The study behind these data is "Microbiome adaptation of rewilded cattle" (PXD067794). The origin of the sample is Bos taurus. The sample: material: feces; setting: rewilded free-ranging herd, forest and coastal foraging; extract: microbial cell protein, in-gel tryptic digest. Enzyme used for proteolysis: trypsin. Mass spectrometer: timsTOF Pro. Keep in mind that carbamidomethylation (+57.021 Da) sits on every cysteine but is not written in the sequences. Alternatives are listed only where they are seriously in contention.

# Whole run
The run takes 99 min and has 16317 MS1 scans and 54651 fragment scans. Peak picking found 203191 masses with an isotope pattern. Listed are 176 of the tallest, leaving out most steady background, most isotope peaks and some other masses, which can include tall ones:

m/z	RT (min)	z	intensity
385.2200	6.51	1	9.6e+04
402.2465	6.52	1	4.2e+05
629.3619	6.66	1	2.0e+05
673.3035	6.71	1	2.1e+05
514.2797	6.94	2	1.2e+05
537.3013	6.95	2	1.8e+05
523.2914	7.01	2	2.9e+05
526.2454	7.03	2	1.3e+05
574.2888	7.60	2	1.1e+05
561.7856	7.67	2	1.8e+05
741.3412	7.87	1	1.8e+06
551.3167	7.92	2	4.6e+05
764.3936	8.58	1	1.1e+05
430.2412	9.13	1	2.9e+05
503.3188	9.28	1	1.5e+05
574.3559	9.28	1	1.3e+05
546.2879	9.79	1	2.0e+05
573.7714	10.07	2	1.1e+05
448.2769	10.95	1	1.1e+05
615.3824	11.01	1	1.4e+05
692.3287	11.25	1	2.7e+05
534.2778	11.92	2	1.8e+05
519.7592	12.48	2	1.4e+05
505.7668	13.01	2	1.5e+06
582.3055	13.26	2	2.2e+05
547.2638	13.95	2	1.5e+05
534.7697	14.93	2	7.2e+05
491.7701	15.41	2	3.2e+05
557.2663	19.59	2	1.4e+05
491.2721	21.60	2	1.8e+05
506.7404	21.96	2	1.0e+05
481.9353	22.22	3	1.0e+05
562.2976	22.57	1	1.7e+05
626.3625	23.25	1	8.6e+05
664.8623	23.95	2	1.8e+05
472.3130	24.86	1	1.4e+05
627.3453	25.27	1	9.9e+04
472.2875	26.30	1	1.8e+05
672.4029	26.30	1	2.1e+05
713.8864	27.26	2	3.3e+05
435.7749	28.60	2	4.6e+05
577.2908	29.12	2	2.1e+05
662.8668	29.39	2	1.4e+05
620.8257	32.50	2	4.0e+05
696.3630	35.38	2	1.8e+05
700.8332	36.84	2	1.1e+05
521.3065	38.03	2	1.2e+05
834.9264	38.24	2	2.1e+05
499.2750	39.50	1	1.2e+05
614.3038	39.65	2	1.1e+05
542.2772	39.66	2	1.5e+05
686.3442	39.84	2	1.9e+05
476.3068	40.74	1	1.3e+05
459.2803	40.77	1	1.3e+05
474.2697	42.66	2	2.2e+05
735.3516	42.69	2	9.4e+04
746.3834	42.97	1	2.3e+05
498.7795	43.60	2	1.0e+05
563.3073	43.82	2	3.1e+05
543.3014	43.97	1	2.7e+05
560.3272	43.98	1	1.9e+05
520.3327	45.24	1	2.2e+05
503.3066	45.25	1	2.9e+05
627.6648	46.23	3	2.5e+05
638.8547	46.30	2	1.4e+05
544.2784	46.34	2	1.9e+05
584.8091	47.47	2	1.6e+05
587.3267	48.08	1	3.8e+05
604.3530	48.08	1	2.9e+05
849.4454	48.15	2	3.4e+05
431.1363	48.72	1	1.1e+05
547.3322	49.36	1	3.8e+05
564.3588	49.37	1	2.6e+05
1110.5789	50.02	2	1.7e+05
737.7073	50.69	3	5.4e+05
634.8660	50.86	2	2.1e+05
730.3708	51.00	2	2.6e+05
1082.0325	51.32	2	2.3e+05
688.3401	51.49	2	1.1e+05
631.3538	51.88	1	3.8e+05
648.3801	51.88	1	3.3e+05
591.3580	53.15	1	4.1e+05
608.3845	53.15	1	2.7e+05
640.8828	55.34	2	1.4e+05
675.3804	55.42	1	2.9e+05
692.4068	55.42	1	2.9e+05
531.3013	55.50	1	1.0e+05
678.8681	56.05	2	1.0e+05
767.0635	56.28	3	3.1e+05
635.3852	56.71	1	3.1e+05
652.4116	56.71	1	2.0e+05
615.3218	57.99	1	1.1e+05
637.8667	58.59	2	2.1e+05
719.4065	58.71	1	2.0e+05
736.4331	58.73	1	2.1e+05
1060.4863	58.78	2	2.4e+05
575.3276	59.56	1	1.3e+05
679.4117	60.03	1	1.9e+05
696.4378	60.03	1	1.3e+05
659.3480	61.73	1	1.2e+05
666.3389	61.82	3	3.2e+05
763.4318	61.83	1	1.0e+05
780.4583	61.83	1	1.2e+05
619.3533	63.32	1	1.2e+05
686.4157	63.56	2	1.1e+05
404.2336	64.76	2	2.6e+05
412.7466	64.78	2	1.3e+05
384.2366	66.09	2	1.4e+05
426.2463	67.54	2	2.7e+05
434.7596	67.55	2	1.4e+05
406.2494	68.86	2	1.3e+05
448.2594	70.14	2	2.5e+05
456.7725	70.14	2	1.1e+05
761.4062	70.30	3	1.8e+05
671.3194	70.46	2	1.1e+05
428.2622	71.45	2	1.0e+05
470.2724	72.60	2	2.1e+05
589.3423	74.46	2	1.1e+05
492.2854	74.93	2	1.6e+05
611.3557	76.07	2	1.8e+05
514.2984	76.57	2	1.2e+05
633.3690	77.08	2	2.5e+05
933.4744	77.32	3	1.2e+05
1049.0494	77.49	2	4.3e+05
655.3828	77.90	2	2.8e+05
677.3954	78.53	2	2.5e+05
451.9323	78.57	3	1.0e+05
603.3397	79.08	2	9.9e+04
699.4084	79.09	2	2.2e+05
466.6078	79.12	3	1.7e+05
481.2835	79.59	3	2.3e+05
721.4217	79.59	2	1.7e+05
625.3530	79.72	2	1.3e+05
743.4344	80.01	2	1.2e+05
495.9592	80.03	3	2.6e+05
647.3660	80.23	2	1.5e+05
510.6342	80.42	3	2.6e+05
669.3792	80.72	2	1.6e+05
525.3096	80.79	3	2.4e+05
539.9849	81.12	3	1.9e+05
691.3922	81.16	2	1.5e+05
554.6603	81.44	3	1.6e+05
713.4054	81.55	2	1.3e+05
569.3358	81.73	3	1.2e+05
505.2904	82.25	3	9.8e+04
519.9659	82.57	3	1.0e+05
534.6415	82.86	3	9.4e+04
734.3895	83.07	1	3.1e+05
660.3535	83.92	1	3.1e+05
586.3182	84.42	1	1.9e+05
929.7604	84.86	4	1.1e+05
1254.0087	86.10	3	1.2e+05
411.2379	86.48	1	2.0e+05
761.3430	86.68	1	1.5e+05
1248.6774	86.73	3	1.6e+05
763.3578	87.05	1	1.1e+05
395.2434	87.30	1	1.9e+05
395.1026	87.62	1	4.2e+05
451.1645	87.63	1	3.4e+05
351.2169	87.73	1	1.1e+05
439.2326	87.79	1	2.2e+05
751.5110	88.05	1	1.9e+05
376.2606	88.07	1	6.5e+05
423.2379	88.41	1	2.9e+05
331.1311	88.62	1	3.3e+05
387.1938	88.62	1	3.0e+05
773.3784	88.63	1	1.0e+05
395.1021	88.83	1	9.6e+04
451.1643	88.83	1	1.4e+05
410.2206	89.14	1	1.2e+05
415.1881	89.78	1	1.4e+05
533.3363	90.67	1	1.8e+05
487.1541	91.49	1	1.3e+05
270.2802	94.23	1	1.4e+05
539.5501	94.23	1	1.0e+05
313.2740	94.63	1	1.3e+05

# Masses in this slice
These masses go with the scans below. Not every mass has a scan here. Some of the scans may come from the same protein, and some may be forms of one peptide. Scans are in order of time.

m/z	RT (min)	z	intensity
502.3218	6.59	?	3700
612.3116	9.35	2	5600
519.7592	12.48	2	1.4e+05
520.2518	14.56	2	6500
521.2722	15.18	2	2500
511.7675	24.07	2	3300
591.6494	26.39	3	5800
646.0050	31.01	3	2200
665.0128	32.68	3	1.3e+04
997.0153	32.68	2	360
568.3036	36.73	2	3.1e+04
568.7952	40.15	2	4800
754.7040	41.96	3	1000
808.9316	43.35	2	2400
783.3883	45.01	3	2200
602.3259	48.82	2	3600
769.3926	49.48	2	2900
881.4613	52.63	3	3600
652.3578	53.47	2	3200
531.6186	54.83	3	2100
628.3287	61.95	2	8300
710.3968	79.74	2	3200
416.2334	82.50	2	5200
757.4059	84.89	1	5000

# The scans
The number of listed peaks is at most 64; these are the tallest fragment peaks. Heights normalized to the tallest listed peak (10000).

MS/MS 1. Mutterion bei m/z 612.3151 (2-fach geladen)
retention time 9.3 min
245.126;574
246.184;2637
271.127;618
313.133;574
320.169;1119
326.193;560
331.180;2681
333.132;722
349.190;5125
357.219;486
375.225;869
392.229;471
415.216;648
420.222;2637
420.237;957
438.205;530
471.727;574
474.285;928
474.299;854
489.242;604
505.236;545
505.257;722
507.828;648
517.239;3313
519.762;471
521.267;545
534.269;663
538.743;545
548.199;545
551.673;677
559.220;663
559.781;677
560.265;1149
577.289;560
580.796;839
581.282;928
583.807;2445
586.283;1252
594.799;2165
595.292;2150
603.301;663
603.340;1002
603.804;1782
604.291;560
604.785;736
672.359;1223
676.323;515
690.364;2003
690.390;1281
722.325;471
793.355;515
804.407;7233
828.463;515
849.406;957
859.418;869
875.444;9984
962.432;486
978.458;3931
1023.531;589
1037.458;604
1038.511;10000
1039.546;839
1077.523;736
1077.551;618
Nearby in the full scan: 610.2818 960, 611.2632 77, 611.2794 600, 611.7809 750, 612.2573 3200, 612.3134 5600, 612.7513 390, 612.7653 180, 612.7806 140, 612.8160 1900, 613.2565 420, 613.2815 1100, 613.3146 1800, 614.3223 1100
Labelled peaks: [(246.184, "y2"), (331.180, "b3-18"), (349.190, "b3"), (357.219, "y3-18"), (375.225, "y3"), (392.229, "a4"), (420.222, "b4"), (474.299, "y4"), (517.239, "b5-17"), (519.762, "y9^2"), (534.269, "b5"), (583.807, "y10^2"), (603.301, "precursor-18^2"), (603.340, "y5"), (603.804, "precursor-17^2"), (672.359, "y6-18"), (690.364, "y6"), (804.407, "y7"), (849.406, "b8"), (875.444, "y8"), (978.458, "b9"), (1038.511, "y9"), (1077.523, "b10")]
Best candidate: GKYANSEVEVK
ID confidence: 99%

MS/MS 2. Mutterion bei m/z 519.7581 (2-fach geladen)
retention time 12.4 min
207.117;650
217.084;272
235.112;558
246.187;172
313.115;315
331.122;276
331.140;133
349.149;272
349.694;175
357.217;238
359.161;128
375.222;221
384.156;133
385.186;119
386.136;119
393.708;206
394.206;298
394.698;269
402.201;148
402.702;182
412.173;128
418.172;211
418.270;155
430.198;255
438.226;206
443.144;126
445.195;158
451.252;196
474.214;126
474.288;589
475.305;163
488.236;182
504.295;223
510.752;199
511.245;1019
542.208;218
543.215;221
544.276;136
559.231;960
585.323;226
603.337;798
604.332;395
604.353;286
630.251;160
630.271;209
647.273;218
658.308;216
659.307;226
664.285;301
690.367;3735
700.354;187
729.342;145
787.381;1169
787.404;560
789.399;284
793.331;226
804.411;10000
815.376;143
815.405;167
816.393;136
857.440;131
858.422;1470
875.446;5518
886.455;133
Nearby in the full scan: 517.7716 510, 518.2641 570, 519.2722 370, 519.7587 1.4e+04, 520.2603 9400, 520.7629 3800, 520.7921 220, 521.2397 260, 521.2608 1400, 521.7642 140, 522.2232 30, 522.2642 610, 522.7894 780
Against scan 1, this peptide measures about 185.11 Da lighter. Recurring here: that scan's y3, y4, y5, y6, y7 and y8. Moved by the same mass: that scan's b4 to 235.112 (b2 here), b5 to 349.149 (b3 here), b8 to 664.285 (b6 here), b9 to 793.331 (b7 here).
Labelled peaks: [(235.112, "b2"), (313.115, "internal NSE-18"), (331.122, "internal NSE"), (331.140, "b3-18"), (349.149, "b3"), (357.217, "y3-18"), (375.222, "y3"), (393.708, "y7-18^2"), (402.702, "y7^2"), (418.172, "b4-18"), (438.226, "y8^2"), (445.195, "internal SEVE"), (474.288, "y4"), (510.752, "precursor-18^2"), (511.245, "precursor-17^2"), (585.323, "y5-18"), (603.337, "y5"), (647.273, "b6-17"), (664.285, "b6"), (690.367, "y6"), (787.381, "y7-17"), (793.331, "b7"), (804.411, "y7"), (857.440, "y8-18"), (858.422, "y8-17"), (875.446, "y8")]
Best candidate: YANSEVEVK
ID confidence: 99%

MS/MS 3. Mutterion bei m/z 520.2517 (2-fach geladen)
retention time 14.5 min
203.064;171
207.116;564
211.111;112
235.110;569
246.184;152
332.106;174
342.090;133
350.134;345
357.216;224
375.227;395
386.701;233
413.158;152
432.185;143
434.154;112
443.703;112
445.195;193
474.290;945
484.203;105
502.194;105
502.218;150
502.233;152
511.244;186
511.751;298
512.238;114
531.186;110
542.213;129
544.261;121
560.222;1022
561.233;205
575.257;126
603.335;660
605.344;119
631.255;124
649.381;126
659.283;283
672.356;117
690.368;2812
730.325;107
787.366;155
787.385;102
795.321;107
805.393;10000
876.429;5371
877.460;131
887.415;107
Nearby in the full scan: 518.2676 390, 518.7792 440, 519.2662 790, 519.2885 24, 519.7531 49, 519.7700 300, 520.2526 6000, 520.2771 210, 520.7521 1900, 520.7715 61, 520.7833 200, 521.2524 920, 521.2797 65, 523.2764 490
Compared with scan 2, this peptide measures about 0.99 Da heavier. Recurring here: that scan's b2, y3, y4, y5 and y6. Moved by the same mass: that scan's b3 to 350.134, y7 to 805.393, y8 to 876.429.
Labelled peaks: [(207.116, "a2"), (235.110, "b2"), (246.184, "y2"), (332.106, "internal N(deam)SE"), (350.134, "b3"), (357.216, "y3-18"), (375.227, "y3"), (445.195, "internal SEVE"), (474.290, "y4"), (511.244, "precursor-18^2"), (603.335, "y5"), (672.356, "y6-18"), (690.368, "y6"), (787.385, "y7-18"), (805.393, "y7"), (876.429, "y8")]
Best candidate: YAN(deam)SEVEVK
ID confidence: 99%

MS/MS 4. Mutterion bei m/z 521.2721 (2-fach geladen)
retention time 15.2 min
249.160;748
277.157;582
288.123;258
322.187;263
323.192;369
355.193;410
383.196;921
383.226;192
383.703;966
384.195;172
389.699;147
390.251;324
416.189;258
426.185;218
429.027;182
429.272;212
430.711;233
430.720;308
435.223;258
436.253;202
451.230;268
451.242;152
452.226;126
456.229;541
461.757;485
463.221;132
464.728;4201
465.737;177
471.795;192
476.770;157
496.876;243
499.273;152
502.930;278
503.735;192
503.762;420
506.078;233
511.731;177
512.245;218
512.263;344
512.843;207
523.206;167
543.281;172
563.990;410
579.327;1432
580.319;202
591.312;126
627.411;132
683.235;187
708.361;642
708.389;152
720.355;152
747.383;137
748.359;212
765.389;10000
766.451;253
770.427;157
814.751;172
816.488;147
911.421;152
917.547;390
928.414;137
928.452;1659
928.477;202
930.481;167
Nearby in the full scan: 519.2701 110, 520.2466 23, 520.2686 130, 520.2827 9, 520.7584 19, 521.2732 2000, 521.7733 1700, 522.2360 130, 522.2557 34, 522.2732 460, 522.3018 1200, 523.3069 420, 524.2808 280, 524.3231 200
Labelled peaks: [(249.160, "a2"), (277.157, "b2"), (322.187, "y2"), (383.196, "y6^2"), (435.223, "a4"), (451.230, "y3"), (463.221, "b4"), (464.728, "y7^2"), (512.263, "precursor-18^2"), (579.327, "y4"), (591.312, "b5"), (708.361, "y5"), (720.355, "b6"), (747.383, "y6-18"), (748.359, "y6-17"), (765.389, "y6"), (911.421, "y7-17"), (928.452, "y7")]
Best candidate: LYGEKEFR
ID confidence: 99%

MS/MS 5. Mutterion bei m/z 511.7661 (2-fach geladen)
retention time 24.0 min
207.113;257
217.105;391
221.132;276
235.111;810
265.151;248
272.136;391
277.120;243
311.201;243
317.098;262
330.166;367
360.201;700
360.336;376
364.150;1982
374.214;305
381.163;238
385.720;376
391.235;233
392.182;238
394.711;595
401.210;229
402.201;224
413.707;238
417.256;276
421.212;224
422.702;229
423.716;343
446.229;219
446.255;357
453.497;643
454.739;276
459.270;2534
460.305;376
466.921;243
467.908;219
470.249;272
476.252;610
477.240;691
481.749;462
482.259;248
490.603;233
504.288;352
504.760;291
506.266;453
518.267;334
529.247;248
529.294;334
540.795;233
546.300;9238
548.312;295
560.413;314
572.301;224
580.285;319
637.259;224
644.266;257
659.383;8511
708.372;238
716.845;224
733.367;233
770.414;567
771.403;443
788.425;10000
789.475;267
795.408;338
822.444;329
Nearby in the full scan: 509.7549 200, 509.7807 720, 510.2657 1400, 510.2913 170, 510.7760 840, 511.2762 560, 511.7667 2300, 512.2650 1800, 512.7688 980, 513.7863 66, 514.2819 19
Labelled peaks: [(207.113, "a2"), (235.111, "b2"), (272.136, "y2-17"), (330.166, "internal ELS"), (360.201, "y3"), (364.150, "b3"), (394.711, "y7^2"), (459.270, "y4"), (476.252, "y8^2"), (477.240, "b4"), (546.300, "y5"), (659.383, "y6"), (770.414, "y7-18"), (771.403, "y7-17"), (788.425, "y7")]
Best candidate: AYELSVANR
ID confidence: 99%

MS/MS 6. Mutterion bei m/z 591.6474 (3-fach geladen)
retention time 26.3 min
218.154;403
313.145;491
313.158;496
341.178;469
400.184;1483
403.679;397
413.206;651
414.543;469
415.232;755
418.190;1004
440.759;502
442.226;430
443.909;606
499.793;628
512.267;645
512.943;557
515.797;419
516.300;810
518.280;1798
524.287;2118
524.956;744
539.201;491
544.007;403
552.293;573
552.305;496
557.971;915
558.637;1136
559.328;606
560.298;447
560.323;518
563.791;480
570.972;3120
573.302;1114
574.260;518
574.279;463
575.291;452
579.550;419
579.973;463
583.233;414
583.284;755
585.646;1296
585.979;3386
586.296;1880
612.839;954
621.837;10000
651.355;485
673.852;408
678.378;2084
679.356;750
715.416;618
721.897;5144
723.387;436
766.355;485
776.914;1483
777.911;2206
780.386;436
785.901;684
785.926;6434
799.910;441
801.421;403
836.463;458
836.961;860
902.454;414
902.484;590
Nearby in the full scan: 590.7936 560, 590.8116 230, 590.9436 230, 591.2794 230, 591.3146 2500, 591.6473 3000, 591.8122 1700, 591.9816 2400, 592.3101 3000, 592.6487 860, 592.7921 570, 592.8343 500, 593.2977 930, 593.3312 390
Labelled peaks: [(218.154, "y2"), (313.145, "b3-18"), (400.184, "b4-18"), (418.190, "b4"), (442.226, "internal PDKT"), (515.797, "y9^2"), (524.287, "y14^3"), (557.971, "y15^3"), (559.328, "y5"), (573.302, "y10^2"), (585.646, "precursor-18^3"), (585.979, "precursor-17^3"), (612.839, "y11-18^2"), (621.837, "y11^2"), (678.378, "y12^2"), (721.897, "y13^2"), (776.914, "y14-18^2"), (785.926, "y14^2"), (836.463, "y15^2"), (836.961, "y15^2 M+1"), (902.484, "y8")]
Best candidate: TTQSIPDKTELNQVAK
ID confidence: 99%

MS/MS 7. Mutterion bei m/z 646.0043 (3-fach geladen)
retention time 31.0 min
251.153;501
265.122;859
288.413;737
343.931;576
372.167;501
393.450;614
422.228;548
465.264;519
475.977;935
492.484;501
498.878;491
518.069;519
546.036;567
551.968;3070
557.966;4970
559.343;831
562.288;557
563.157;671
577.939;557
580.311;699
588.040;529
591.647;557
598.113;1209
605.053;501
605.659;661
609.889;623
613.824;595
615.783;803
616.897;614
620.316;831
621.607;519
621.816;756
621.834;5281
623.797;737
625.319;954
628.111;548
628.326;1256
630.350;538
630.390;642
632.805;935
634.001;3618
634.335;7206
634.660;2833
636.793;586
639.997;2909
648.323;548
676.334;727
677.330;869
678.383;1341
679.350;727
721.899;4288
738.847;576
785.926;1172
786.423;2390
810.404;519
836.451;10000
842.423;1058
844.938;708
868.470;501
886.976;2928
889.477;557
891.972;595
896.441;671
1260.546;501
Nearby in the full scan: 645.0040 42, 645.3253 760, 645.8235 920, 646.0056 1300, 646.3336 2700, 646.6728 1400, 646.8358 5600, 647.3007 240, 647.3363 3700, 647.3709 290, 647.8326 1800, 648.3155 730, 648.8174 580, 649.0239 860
Relative to scan 6, this peptide measures about 163.07 Da heavier. Shared peaks include scan 6's y11^2, y12^2, y13^2, y14^2, y15^2 and y15^3.
Labelled peaks: [(265.122, "b2"), (557.966, "y15^3"), (621.834, "y11^2"), (623.797, "b11-18^2"), (632.805, "b11^2"), (639.997, "precursor-18^3"), (676.334, "b6-18"), (678.383, "y12^2"), (721.899, "y13^2"), (785.926, "y14^2"), (810.404, "b14^2"), (836.451, "y15^2"), (886.976, "y16^2")]
Best candidate: YTTQSIPDKTELNQVAK
ID confidence: 99%

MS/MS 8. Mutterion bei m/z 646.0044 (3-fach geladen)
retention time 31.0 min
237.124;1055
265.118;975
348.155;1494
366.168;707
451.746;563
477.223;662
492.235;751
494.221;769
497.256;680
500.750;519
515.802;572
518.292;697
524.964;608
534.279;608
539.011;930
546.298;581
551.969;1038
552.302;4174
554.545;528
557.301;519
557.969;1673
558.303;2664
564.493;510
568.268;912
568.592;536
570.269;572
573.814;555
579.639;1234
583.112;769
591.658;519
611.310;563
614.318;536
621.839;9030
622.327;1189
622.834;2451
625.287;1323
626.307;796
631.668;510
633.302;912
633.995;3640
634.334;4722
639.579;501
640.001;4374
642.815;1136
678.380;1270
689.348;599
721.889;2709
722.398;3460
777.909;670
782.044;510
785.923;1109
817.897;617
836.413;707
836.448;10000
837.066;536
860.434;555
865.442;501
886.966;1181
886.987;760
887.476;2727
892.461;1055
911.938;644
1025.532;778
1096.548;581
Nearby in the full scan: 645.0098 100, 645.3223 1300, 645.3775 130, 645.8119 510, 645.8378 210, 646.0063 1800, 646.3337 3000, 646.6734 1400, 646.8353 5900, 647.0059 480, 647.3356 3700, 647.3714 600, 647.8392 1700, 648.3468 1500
The same precursor as scan 7 and at about the same time. Recurring here: that scan's b2, y11^2, y12^2, y13^2, y14^2, y15^2, y15^3 and y16^2.
Labelled peaks: [(237.124, "a2"), (265.118, "b2"), (348.155, "b3-18"), (366.168, "b3"), (451.746, "y8^2"), (494.221, "b4"), (515.802, "y9^2"), (557.969, "y15^3"), (558.303, "y15^3 M+1"), (621.839, "y11^2"), (640.001, "precursor-18^3"), (678.380, "y12^2"), (689.348, "b12^2"), (721.889, "y13^2"), (785.923, "y14^2"), (836.448, "y15^2"), (886.966, "y16^2")]
Best candidate: YTTQSIPDKTELNQVAK
ID confidence: 99%

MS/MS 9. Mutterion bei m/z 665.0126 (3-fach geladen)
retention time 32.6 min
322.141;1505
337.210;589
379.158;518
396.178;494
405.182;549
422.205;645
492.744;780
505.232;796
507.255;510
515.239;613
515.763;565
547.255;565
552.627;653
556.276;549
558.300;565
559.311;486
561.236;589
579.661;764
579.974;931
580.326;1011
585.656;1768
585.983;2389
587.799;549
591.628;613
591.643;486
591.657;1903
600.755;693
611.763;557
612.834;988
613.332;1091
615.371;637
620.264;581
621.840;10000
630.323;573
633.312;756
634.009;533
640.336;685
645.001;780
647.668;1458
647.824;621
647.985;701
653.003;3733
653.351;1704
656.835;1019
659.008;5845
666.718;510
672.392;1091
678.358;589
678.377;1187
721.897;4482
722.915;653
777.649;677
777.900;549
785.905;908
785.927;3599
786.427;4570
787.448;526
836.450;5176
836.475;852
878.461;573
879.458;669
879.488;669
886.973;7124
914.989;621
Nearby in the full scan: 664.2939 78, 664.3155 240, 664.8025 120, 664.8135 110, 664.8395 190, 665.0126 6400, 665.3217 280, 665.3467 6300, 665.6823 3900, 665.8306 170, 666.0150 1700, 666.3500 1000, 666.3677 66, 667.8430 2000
Relative to scan 8, this peptide measures about 57.02 Da heavier. Recurring here: that scan's y11^2, y12^2, y13^2, y14^2, y15^2 and y16^2. Shifted by that mass: that scan's b2 to 322.141 (b3 here).
Labelled peaks: [(322.141, "b3"), (405.182, "b4-18"), (587.799, "b11-18^2"), (612.834, "y11-18^2"), (613.332, "y11-17^2"), (620.264, "b6-18"), (621.840, "y11^2"), (659.008, "precursor-18^3"), (678.377, "y12^2"), (721.897, "y13^2"), (785.927, "y14^2"), (786.427, "y14^2 M+1"), (836.450, "y15^2"), (878.461, "y16-17^2"), (886.973, "y16^2")]
Best candidate: GYTTQSIPDKTELNQVAK
ID confidence: 90%

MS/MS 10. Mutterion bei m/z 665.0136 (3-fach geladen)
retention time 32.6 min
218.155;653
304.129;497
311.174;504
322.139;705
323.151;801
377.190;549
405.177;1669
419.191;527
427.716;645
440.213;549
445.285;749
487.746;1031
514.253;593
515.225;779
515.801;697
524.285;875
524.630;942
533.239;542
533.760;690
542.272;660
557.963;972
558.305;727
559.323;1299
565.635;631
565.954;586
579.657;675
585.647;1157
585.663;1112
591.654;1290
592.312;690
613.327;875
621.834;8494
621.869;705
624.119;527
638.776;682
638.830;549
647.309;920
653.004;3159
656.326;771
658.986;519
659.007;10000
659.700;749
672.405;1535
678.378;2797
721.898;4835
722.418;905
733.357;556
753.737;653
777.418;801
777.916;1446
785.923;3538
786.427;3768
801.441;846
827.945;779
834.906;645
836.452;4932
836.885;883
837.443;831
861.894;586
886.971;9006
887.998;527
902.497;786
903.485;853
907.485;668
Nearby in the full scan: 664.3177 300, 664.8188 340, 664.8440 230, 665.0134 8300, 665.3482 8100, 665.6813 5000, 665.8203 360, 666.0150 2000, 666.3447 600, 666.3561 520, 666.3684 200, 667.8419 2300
Same precursor as scan 9 and at about the same time. Recurring here: scan 9's b3, y11^2, y12^2, y13^2, y14^2, y15^2 and y16^2.
Labelled peaks: [(304.129, "b3-18"), (322.139, "b3"), (405.177, "b4-18"), (445.285, "y4"), (515.801, "y9^2"), (533.239, "b5-18"), (559.323, "y5"), (591.654, "y16^3"), (613.327, "y11-17^2"), (621.834, "y11^2"), (659.007, "precursor-18^3"), (672.405, "y6"), (678.378, "y12^2"), (721.898, "y13^2"), (733.357, "b7-18"), (777.418, "y14-17^2"), (777.916, "y14-17^2 M+1"), (785.923, "y14^2"), (786.427, "y14^2 M+1"), (801.441, "y7"), (827.945, "y15-17^2"), (836.452, "y15^2"), (886.971, "y16^2"), (902.497, "y8")]
Best candidate: GYTTQSIPDKTELNQVAK
ID confidence: 99%

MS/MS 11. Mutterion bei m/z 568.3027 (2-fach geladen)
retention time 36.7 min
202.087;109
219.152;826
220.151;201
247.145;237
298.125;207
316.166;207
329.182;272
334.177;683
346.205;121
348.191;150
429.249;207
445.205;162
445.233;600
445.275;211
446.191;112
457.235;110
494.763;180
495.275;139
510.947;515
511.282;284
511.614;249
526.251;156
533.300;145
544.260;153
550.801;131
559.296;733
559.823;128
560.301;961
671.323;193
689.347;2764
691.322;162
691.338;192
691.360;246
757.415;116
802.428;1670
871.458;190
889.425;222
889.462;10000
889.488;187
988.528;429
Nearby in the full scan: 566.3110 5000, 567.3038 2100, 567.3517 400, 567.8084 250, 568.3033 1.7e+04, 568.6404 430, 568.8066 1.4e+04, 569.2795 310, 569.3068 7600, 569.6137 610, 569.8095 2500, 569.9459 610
Labelled peaks: [(219.152, "a2"), (247.145, "b2"), (316.166, "b3-18"), (329.182, "y3-17"), (334.177, "b3"), (346.205, "y3"), (429.249, "b4-18"), (445.233, "y8^2"), (445.275, "y4"), (494.763, "y9^2"), (559.296, "precursor-18^2"), (560.301, "y5"), (671.323, "y6-18"), (689.347, "y6"), (691.322, "b6"), (802.428, "y7"), (871.458, "y8-18"), (889.462, "y8"), (988.528, "y9")]
Best candidate: FVSLEDVQAK
ID confidence: 99%

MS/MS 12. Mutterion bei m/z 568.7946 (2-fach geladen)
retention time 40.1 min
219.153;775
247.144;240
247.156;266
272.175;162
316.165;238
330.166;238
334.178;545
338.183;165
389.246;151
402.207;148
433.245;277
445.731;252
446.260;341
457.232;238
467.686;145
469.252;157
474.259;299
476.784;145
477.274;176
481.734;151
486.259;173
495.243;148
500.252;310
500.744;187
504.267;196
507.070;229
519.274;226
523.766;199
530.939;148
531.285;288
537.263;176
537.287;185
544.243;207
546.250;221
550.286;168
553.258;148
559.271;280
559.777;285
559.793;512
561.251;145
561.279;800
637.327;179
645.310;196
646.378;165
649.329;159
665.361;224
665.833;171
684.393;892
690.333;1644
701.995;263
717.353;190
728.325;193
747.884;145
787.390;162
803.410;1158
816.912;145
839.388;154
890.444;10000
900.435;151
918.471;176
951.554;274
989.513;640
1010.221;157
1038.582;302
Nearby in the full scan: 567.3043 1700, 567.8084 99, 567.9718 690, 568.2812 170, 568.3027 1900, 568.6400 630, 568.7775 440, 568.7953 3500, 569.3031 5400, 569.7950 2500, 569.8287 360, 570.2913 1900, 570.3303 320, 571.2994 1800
Relative to scan 11, this peptide measures about 0.98 Da heavier. The peaks in common include scan 11's b2 and b3. Shifted by that mass: that scan's y4 to 446.260, y5 to 561.279, y6 to 690.333, y7 to 803.410, y8 to 890.444.
Labelled peaks: [(219.153, "a2"), (247.144, "b2"), (316.165, "b3-18"), (330.166, "y3-17"), (334.178, "b3"), (402.207, "y7^2"), (445.731, "y8^2"), (446.260, "y4"), (457.232, "internal LEDV"), (486.259, "y9-18^2"), (559.793, "precursor-18^2"), (561.279, "y5"), (690.333, "y6"), (803.410, "y7"), (890.444, "y8"), (989.513, "y9")]
Best candidate: FVSLEDVQ(deam)AK
ID confidence: 85%

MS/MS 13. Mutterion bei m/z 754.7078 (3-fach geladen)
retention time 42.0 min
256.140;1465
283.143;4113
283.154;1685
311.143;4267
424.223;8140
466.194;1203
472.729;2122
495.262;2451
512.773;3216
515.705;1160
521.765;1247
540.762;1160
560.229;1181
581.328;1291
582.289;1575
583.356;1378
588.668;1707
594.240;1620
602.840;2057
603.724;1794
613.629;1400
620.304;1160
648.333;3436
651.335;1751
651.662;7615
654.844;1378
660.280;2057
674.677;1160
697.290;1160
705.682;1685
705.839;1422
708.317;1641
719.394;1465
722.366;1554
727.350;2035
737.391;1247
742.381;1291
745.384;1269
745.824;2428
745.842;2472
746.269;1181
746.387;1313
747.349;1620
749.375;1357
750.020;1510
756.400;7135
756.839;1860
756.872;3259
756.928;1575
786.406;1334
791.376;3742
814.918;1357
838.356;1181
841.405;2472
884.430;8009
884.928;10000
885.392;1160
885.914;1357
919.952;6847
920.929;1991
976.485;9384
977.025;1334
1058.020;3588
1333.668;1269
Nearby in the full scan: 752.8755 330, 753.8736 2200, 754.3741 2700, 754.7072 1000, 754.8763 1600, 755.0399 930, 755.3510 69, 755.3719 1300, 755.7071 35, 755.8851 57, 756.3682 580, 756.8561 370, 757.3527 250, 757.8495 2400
Labelled peaks: [(283.143, "a2"), (311.143, "b2"), (424.223, "b3"), (495.262, "b4"), (582.289, "b5"), (648.333, "y5"), (705.682, "y19^3"), (791.376, "y14^2"), (884.430, "y16^2"), (884.928, "y16^2 M+1"), (919.952, "y17^2"), (976.485, "y18^2"), (1058.020, "y19^2")]
Best candidate: FYLASVESADFKNAAEESRK
ID confidence: 90%

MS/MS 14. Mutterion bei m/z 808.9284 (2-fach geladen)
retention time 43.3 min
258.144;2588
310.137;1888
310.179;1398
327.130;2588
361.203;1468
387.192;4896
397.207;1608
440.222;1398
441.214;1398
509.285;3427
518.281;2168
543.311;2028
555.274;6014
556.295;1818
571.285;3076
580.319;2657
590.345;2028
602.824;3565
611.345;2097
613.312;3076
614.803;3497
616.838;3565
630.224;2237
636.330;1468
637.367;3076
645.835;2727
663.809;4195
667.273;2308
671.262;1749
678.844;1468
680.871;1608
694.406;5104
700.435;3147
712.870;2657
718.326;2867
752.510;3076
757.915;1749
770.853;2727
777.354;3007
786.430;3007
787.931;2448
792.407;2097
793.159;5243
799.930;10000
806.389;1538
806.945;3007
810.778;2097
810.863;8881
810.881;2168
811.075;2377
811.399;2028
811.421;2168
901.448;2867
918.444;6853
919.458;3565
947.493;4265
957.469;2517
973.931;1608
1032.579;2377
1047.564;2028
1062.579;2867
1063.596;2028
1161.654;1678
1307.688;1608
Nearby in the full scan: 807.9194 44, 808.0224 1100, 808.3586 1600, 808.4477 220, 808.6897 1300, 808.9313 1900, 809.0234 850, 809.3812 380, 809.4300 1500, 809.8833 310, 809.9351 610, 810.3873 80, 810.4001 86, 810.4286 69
Labelled peaks: [(258.144, "b3"), (310.179, "y2"), (387.192, "b4"), (397.207, "y3"), (440.222, "b5-18"), (555.274, "y5"), (580.319, "y10^2"), (645.835, "b13-17^2"), (718.326, "y6"), (786.430, "b8"), (799.930, "precursor-18^2"), (918.444, "y8"), (1062.579, "b10"), (1307.688, "b13")]
Best candidate: SAVEALKSLYGTSYK
ID confidence: 99%

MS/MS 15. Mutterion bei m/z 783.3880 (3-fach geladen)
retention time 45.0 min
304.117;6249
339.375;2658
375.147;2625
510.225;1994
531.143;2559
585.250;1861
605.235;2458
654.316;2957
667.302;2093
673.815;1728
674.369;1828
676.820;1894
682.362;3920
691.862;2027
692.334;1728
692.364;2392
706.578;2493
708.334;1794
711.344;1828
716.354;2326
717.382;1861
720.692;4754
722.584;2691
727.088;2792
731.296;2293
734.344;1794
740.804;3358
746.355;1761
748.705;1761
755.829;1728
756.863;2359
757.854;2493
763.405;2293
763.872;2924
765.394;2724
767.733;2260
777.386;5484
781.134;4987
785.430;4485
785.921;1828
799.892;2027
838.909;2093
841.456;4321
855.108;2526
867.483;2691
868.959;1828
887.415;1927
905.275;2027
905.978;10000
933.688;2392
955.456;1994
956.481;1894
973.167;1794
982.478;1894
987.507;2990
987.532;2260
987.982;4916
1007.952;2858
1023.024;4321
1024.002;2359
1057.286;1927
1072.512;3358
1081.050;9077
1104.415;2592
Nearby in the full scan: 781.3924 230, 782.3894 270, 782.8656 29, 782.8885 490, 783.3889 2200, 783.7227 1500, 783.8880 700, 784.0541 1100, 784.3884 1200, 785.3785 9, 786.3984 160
Labelled peaks: [(304.117, "b3"), (375.147, "b4"), (654.316, "b12^2"), (691.862, "y11^2"), (692.364, "y11^2 M+1"), (720.692, "y18^3"), (765.394, "y6"), (777.386, "precursor-18^3"), (841.456, "y14^2"), (905.978, "y15^2"), (987.507, "y16^2"), (1023.024, "y17^2")]
Best candidate: STDAYELSVANRLYGEKEFR
ID confidence: 90%

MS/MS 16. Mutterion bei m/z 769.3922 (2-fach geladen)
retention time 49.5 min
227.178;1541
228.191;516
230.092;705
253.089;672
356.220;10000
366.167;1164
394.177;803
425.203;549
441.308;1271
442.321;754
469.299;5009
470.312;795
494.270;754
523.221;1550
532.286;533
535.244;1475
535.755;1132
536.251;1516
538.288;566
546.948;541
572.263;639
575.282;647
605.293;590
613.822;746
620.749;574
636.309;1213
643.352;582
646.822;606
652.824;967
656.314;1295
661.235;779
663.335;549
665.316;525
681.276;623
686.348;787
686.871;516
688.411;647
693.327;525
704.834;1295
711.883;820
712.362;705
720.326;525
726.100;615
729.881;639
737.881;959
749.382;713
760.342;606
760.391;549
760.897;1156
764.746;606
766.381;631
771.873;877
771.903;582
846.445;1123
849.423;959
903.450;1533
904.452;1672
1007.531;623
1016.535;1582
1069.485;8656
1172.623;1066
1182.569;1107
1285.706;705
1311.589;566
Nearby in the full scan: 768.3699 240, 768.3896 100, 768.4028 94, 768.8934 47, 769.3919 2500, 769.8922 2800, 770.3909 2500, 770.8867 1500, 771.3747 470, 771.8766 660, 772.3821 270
Labelled peaks: [(227.178, "b2"), (253.089, "y2"), (356.220, "b3"), (366.167, "y3"), (441.308, "a4"), (469.299, "b4"), (535.244, "y9^2"), (575.282, "internal PYKGE"), (643.352, "b11^2"), (656.314, "y11^2"), (681.276, "y6"), (686.871, "b12^2"), (760.391, "precursor-18^2"), (1069.485, "y9"), (1172.623, "b10"), (1182.569, "y10"), (1285.706, "b11"), (1311.589, "y11")]
Best candidate: ILEIPYKGEELSM(ox)
ID confidence: 99%

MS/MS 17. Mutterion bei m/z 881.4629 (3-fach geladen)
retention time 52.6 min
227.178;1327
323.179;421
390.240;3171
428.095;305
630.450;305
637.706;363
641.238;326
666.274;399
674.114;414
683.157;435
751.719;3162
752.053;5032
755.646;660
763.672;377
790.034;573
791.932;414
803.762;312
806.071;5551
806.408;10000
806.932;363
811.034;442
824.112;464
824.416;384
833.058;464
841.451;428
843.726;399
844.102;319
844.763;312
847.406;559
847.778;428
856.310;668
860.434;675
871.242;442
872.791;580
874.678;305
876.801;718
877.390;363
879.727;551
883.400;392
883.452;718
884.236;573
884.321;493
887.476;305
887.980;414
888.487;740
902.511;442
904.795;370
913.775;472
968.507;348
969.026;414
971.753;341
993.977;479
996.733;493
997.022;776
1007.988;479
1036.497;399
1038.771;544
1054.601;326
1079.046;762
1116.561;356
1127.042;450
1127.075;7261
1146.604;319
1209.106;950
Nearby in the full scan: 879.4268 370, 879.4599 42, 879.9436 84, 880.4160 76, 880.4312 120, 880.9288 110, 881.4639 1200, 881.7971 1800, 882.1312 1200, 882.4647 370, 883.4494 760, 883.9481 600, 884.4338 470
Labelled peaks: [(227.178, "b2"), (390.240, "b3"), (751.719, "y20^3"), (752.053, "y20^3 M+1"), (806.071, "y21^3"), (806.408, "y21^3 M+1"), (902.511, "y8"), (968.507, "y17^2"), (997.022, "y18^2"), (1127.075, "y20^2")]
Best candidate: LLYPYGYTTQSIPDKTELNQVAK
ID confidence: 55%

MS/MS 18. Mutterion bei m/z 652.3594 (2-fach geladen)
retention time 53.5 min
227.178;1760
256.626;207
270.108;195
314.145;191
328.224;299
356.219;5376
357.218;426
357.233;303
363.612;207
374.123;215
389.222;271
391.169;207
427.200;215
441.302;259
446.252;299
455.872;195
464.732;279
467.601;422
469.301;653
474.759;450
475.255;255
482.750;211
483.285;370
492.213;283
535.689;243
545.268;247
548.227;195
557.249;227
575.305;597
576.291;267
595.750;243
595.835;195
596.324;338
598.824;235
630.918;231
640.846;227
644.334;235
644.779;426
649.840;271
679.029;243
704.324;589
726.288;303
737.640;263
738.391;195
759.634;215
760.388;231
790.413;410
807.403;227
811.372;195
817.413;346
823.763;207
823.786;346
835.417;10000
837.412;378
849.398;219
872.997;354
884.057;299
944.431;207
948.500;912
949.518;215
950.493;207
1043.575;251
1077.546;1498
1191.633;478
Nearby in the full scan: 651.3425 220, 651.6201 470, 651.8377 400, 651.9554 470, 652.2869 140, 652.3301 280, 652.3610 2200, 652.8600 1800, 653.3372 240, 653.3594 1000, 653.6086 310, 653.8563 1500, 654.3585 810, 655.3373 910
Against scan 16, this peptide measures about 234.07 Da lighter. Shared peaks include scan 16's b2, b3 and b4. Moved by the same mass: that scan's y9 to 835.417 (y7 here), y10 to 948.500 (y8 here), y11 to 1077.546 (y9 here).
Labelled peaks: [(227.178, "b2"), (328.224, "a3"), (356.219, "b3"), (469.301, "b4"), (474.759, "y8^2"), (575.305, "y5"), (704.324, "internal PYKGEE"), (817.413, "y7-18"), (835.417, "y7"), (948.500, "y8"), (1043.575, "b9"), (1077.546, "y9")]
Best candidate: ILEIPYKGEEL
ID confidence: 99%

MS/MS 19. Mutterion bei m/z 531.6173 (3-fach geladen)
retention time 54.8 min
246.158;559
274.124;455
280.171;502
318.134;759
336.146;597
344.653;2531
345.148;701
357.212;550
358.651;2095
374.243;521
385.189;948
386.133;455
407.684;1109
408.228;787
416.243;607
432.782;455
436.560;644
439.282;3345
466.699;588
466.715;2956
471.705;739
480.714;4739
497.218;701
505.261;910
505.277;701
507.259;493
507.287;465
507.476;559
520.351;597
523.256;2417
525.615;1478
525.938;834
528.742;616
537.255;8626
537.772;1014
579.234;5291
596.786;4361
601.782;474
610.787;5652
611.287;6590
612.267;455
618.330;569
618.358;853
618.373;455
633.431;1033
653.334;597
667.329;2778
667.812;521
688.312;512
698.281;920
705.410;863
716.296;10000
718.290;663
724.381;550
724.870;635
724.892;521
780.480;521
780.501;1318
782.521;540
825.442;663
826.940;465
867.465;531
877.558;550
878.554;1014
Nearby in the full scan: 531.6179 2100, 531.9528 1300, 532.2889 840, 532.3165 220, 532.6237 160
Labelled peaks: [(358.651, "b5^2"), (374.243, "internal LFL"), (408.228, "internal FLF"), (439.282, "y7^2"), (471.705, "b7-18^2"), (480.714, "b7^2"), (497.218, "internal DHPF"), (520.351, "y4"), (525.615, "precursor-18^3"), (528.742, "b8-17^2"), (537.255, "b8^2"), (579.234, "b4"), (601.782, "b9-18^2"), (610.787, "b9^2"), (611.287, "b9^2 M+1"), (633.431, "y5"), (667.329, "b10^2"), (698.281, "b5-18"), (716.296, "b5"), (780.501, "y6"), (877.558, "y7")]
Best candidate: FRCDHPFLFLIK
ID confidence: 99%

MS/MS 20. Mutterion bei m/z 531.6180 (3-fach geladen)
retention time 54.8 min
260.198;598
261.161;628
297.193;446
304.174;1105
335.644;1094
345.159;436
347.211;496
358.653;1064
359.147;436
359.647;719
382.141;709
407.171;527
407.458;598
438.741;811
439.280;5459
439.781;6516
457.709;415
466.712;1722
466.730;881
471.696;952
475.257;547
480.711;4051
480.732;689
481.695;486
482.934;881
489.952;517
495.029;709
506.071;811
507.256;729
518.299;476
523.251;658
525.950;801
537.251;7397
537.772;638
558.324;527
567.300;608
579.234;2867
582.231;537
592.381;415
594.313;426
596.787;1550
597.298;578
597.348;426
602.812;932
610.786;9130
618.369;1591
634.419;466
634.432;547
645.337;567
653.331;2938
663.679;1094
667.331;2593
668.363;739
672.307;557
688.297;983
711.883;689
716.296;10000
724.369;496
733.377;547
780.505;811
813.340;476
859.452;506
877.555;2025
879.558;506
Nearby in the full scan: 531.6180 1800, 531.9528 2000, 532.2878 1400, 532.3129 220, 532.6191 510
The same precursor as scan 19 and at about the same time. Recurring here: that scan's b5^2, b7^2, b8^2, b9^2, b10^2, y6, y7 and y7^2.
Labelled peaks: [(260.198, "y2"), (261.161, "internal FL"), (304.174, "b2"), (358.653, "b5^2"), (407.171, "b6^2"), (439.280, "y7^2"), (480.711, "b7^2"), (525.950, "precursor-17^3"), (537.251, "b8^2"), (579.234, "b4"), (610.786, "b9^2"), (618.369, "internal PFLFL"), (645.337, "y10^2"), (667.331, "b10^2"), (688.297, "a5"), (716.296, "b5"), (780.505, "y6"), (813.340, "b6"), (877.555, "y7")]
Best candidate: FRCDHPFLFLIK
ID confidence: 99%

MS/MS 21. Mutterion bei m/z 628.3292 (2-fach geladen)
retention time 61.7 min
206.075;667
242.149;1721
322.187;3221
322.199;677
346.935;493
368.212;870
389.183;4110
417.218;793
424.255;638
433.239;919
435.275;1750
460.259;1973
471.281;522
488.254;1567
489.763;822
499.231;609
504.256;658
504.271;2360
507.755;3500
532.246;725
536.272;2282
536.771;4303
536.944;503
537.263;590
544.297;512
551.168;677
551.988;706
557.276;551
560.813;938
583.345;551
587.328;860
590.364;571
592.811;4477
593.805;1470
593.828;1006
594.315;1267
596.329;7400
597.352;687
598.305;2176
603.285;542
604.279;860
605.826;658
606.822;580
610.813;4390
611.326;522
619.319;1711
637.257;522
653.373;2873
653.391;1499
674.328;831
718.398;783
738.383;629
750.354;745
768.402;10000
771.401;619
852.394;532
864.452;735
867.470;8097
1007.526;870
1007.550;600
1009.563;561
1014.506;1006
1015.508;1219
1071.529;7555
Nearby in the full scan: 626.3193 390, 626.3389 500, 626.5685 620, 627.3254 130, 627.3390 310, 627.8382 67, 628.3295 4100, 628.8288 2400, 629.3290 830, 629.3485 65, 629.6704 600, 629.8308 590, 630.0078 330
Labelled peaks: [(242.149, "b3"), (322.187, "y2"), (389.183, "b4"), (417.218, "internal LGM(ox)V"), (424.255, "b5-64"), (435.275, "y3"), (460.259, "a5"), (488.254, "b5"), (504.271, "y9-64^2"), (507.755, "y8^2"), (536.272, "y9^2"), (560.813, "y10-64^2"), (592.811, "y10^2"), (596.329, "precursor-64^2"), (603.285, "b6"), (619.319, "precursor-18^2"), (653.373, "y5"), (674.328, "b7"), (768.402, "y6"), (867.470, "y7"), (1007.526, "y9-64"), (1014.506, "y8"), (1015.508, "y8 M+1"), (1071.529, "y9")]
Best candidate: ALGM(ox)VDAFIFR
ID confidence: 99%

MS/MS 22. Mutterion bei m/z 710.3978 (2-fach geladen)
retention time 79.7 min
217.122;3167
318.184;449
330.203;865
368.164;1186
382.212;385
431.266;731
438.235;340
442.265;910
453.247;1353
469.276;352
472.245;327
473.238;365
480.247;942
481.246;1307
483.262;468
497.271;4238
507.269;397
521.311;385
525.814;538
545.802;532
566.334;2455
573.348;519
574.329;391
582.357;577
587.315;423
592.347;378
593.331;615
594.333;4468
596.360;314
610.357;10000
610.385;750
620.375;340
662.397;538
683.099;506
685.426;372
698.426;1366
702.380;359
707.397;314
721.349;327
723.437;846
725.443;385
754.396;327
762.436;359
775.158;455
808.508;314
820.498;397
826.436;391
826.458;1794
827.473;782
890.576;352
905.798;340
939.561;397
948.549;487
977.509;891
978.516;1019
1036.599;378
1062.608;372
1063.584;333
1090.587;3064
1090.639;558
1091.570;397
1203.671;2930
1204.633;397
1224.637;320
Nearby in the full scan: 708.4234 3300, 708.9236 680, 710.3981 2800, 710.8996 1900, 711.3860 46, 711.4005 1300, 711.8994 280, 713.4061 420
Labelled peaks: [(217.122, "y2"), (318.184, "internal GFL"), (330.203, "y3"), (368.164, "b3"), (431.266, "internal GFLL"), (442.265, "internal SQII"), (453.247, "a4"), (481.246, "b4"), (497.271, "internal PASQI"), (566.334, "a5"), (594.333, "b5"), (610.357, "internal PASQII"), (826.458, "y8"), (939.561, "y9"), (977.509, "b9"), (978.516, "b9 M+1"), (1090.587, "b10"), (1203.671, "b11")]
Best candidate: YGFLLPASQIIPT
ID confidence: 99%

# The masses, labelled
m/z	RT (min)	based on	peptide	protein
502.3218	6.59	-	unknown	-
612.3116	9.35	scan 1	GKYANSEVEVK	CPA1
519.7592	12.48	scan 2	YANSEVEVK	CPA1
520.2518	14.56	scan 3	YAN(deam)SEVEVK	CPA1
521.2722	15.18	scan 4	LYGEKEFR	Serpin B4 (F1MN78)
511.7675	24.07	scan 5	AYELSVANR	Serpin B4 (F1MN78)
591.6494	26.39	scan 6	TTQSIPDKTELNQVAK	CPA1
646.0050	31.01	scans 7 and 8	YTTQSIPDKTELNQVAK	CPA1
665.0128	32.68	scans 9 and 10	GYTTQSIPDKTELNQVAK	CPA1
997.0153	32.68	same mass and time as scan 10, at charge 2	GYTTQSIPDKTELNQVAK	CPA1
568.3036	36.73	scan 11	FVSLEDVQAK	Serpin B4 (F1MN78)
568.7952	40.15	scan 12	FVSLEDVQ(deam)AK	Serpin B4 (F1MN78)
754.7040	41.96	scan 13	FYLASVESADFKNAAEESRK	Serpin B4 (F1MN78)
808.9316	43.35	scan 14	SAVEALKSLYGTSYK	CPA1
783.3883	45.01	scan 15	STDAYELSVANRLYGEKEFR	Serpin B4 (F1MN78)
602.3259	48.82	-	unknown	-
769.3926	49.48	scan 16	ILEIPYKGEELSM(ox)	Serpin B4 (F1MN78)
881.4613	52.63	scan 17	LLYPYGYTTQSIPDKTELNQVAK (uncertain)	CPA1, if the peptide is right
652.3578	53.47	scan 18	ILEIPYKGEEL	Serpin B4 (F1MN78)
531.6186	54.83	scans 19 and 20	FRCDHPFLFLIK	Serpin B4 (F1MN78)
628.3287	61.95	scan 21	ALGM(ox)VDAFIFR	Serpin B4 (F1MN78)
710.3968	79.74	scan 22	YGFLLPASQIIPT	CPA1
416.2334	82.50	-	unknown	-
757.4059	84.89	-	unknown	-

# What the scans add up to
- Scans 1, 2, 3, 6, 7, 8, 9, 10, 14 and 22: 7 peptides of Carboxypeptidase A1 (CPA1, P00730). These scans cover residues 277-287, 317-349 and 387-399 of its 419 residues. Scan 17 may belong here too.
- Scans 4, 5, 11, 12, 13, 15, 16, 18, 19, 20 and 21: 9 peptides of Serpin B4 (F1MN78). These scans cover residues 95-114, 126-145, 221-243, 301-311 and 364-375 of its 391 residues.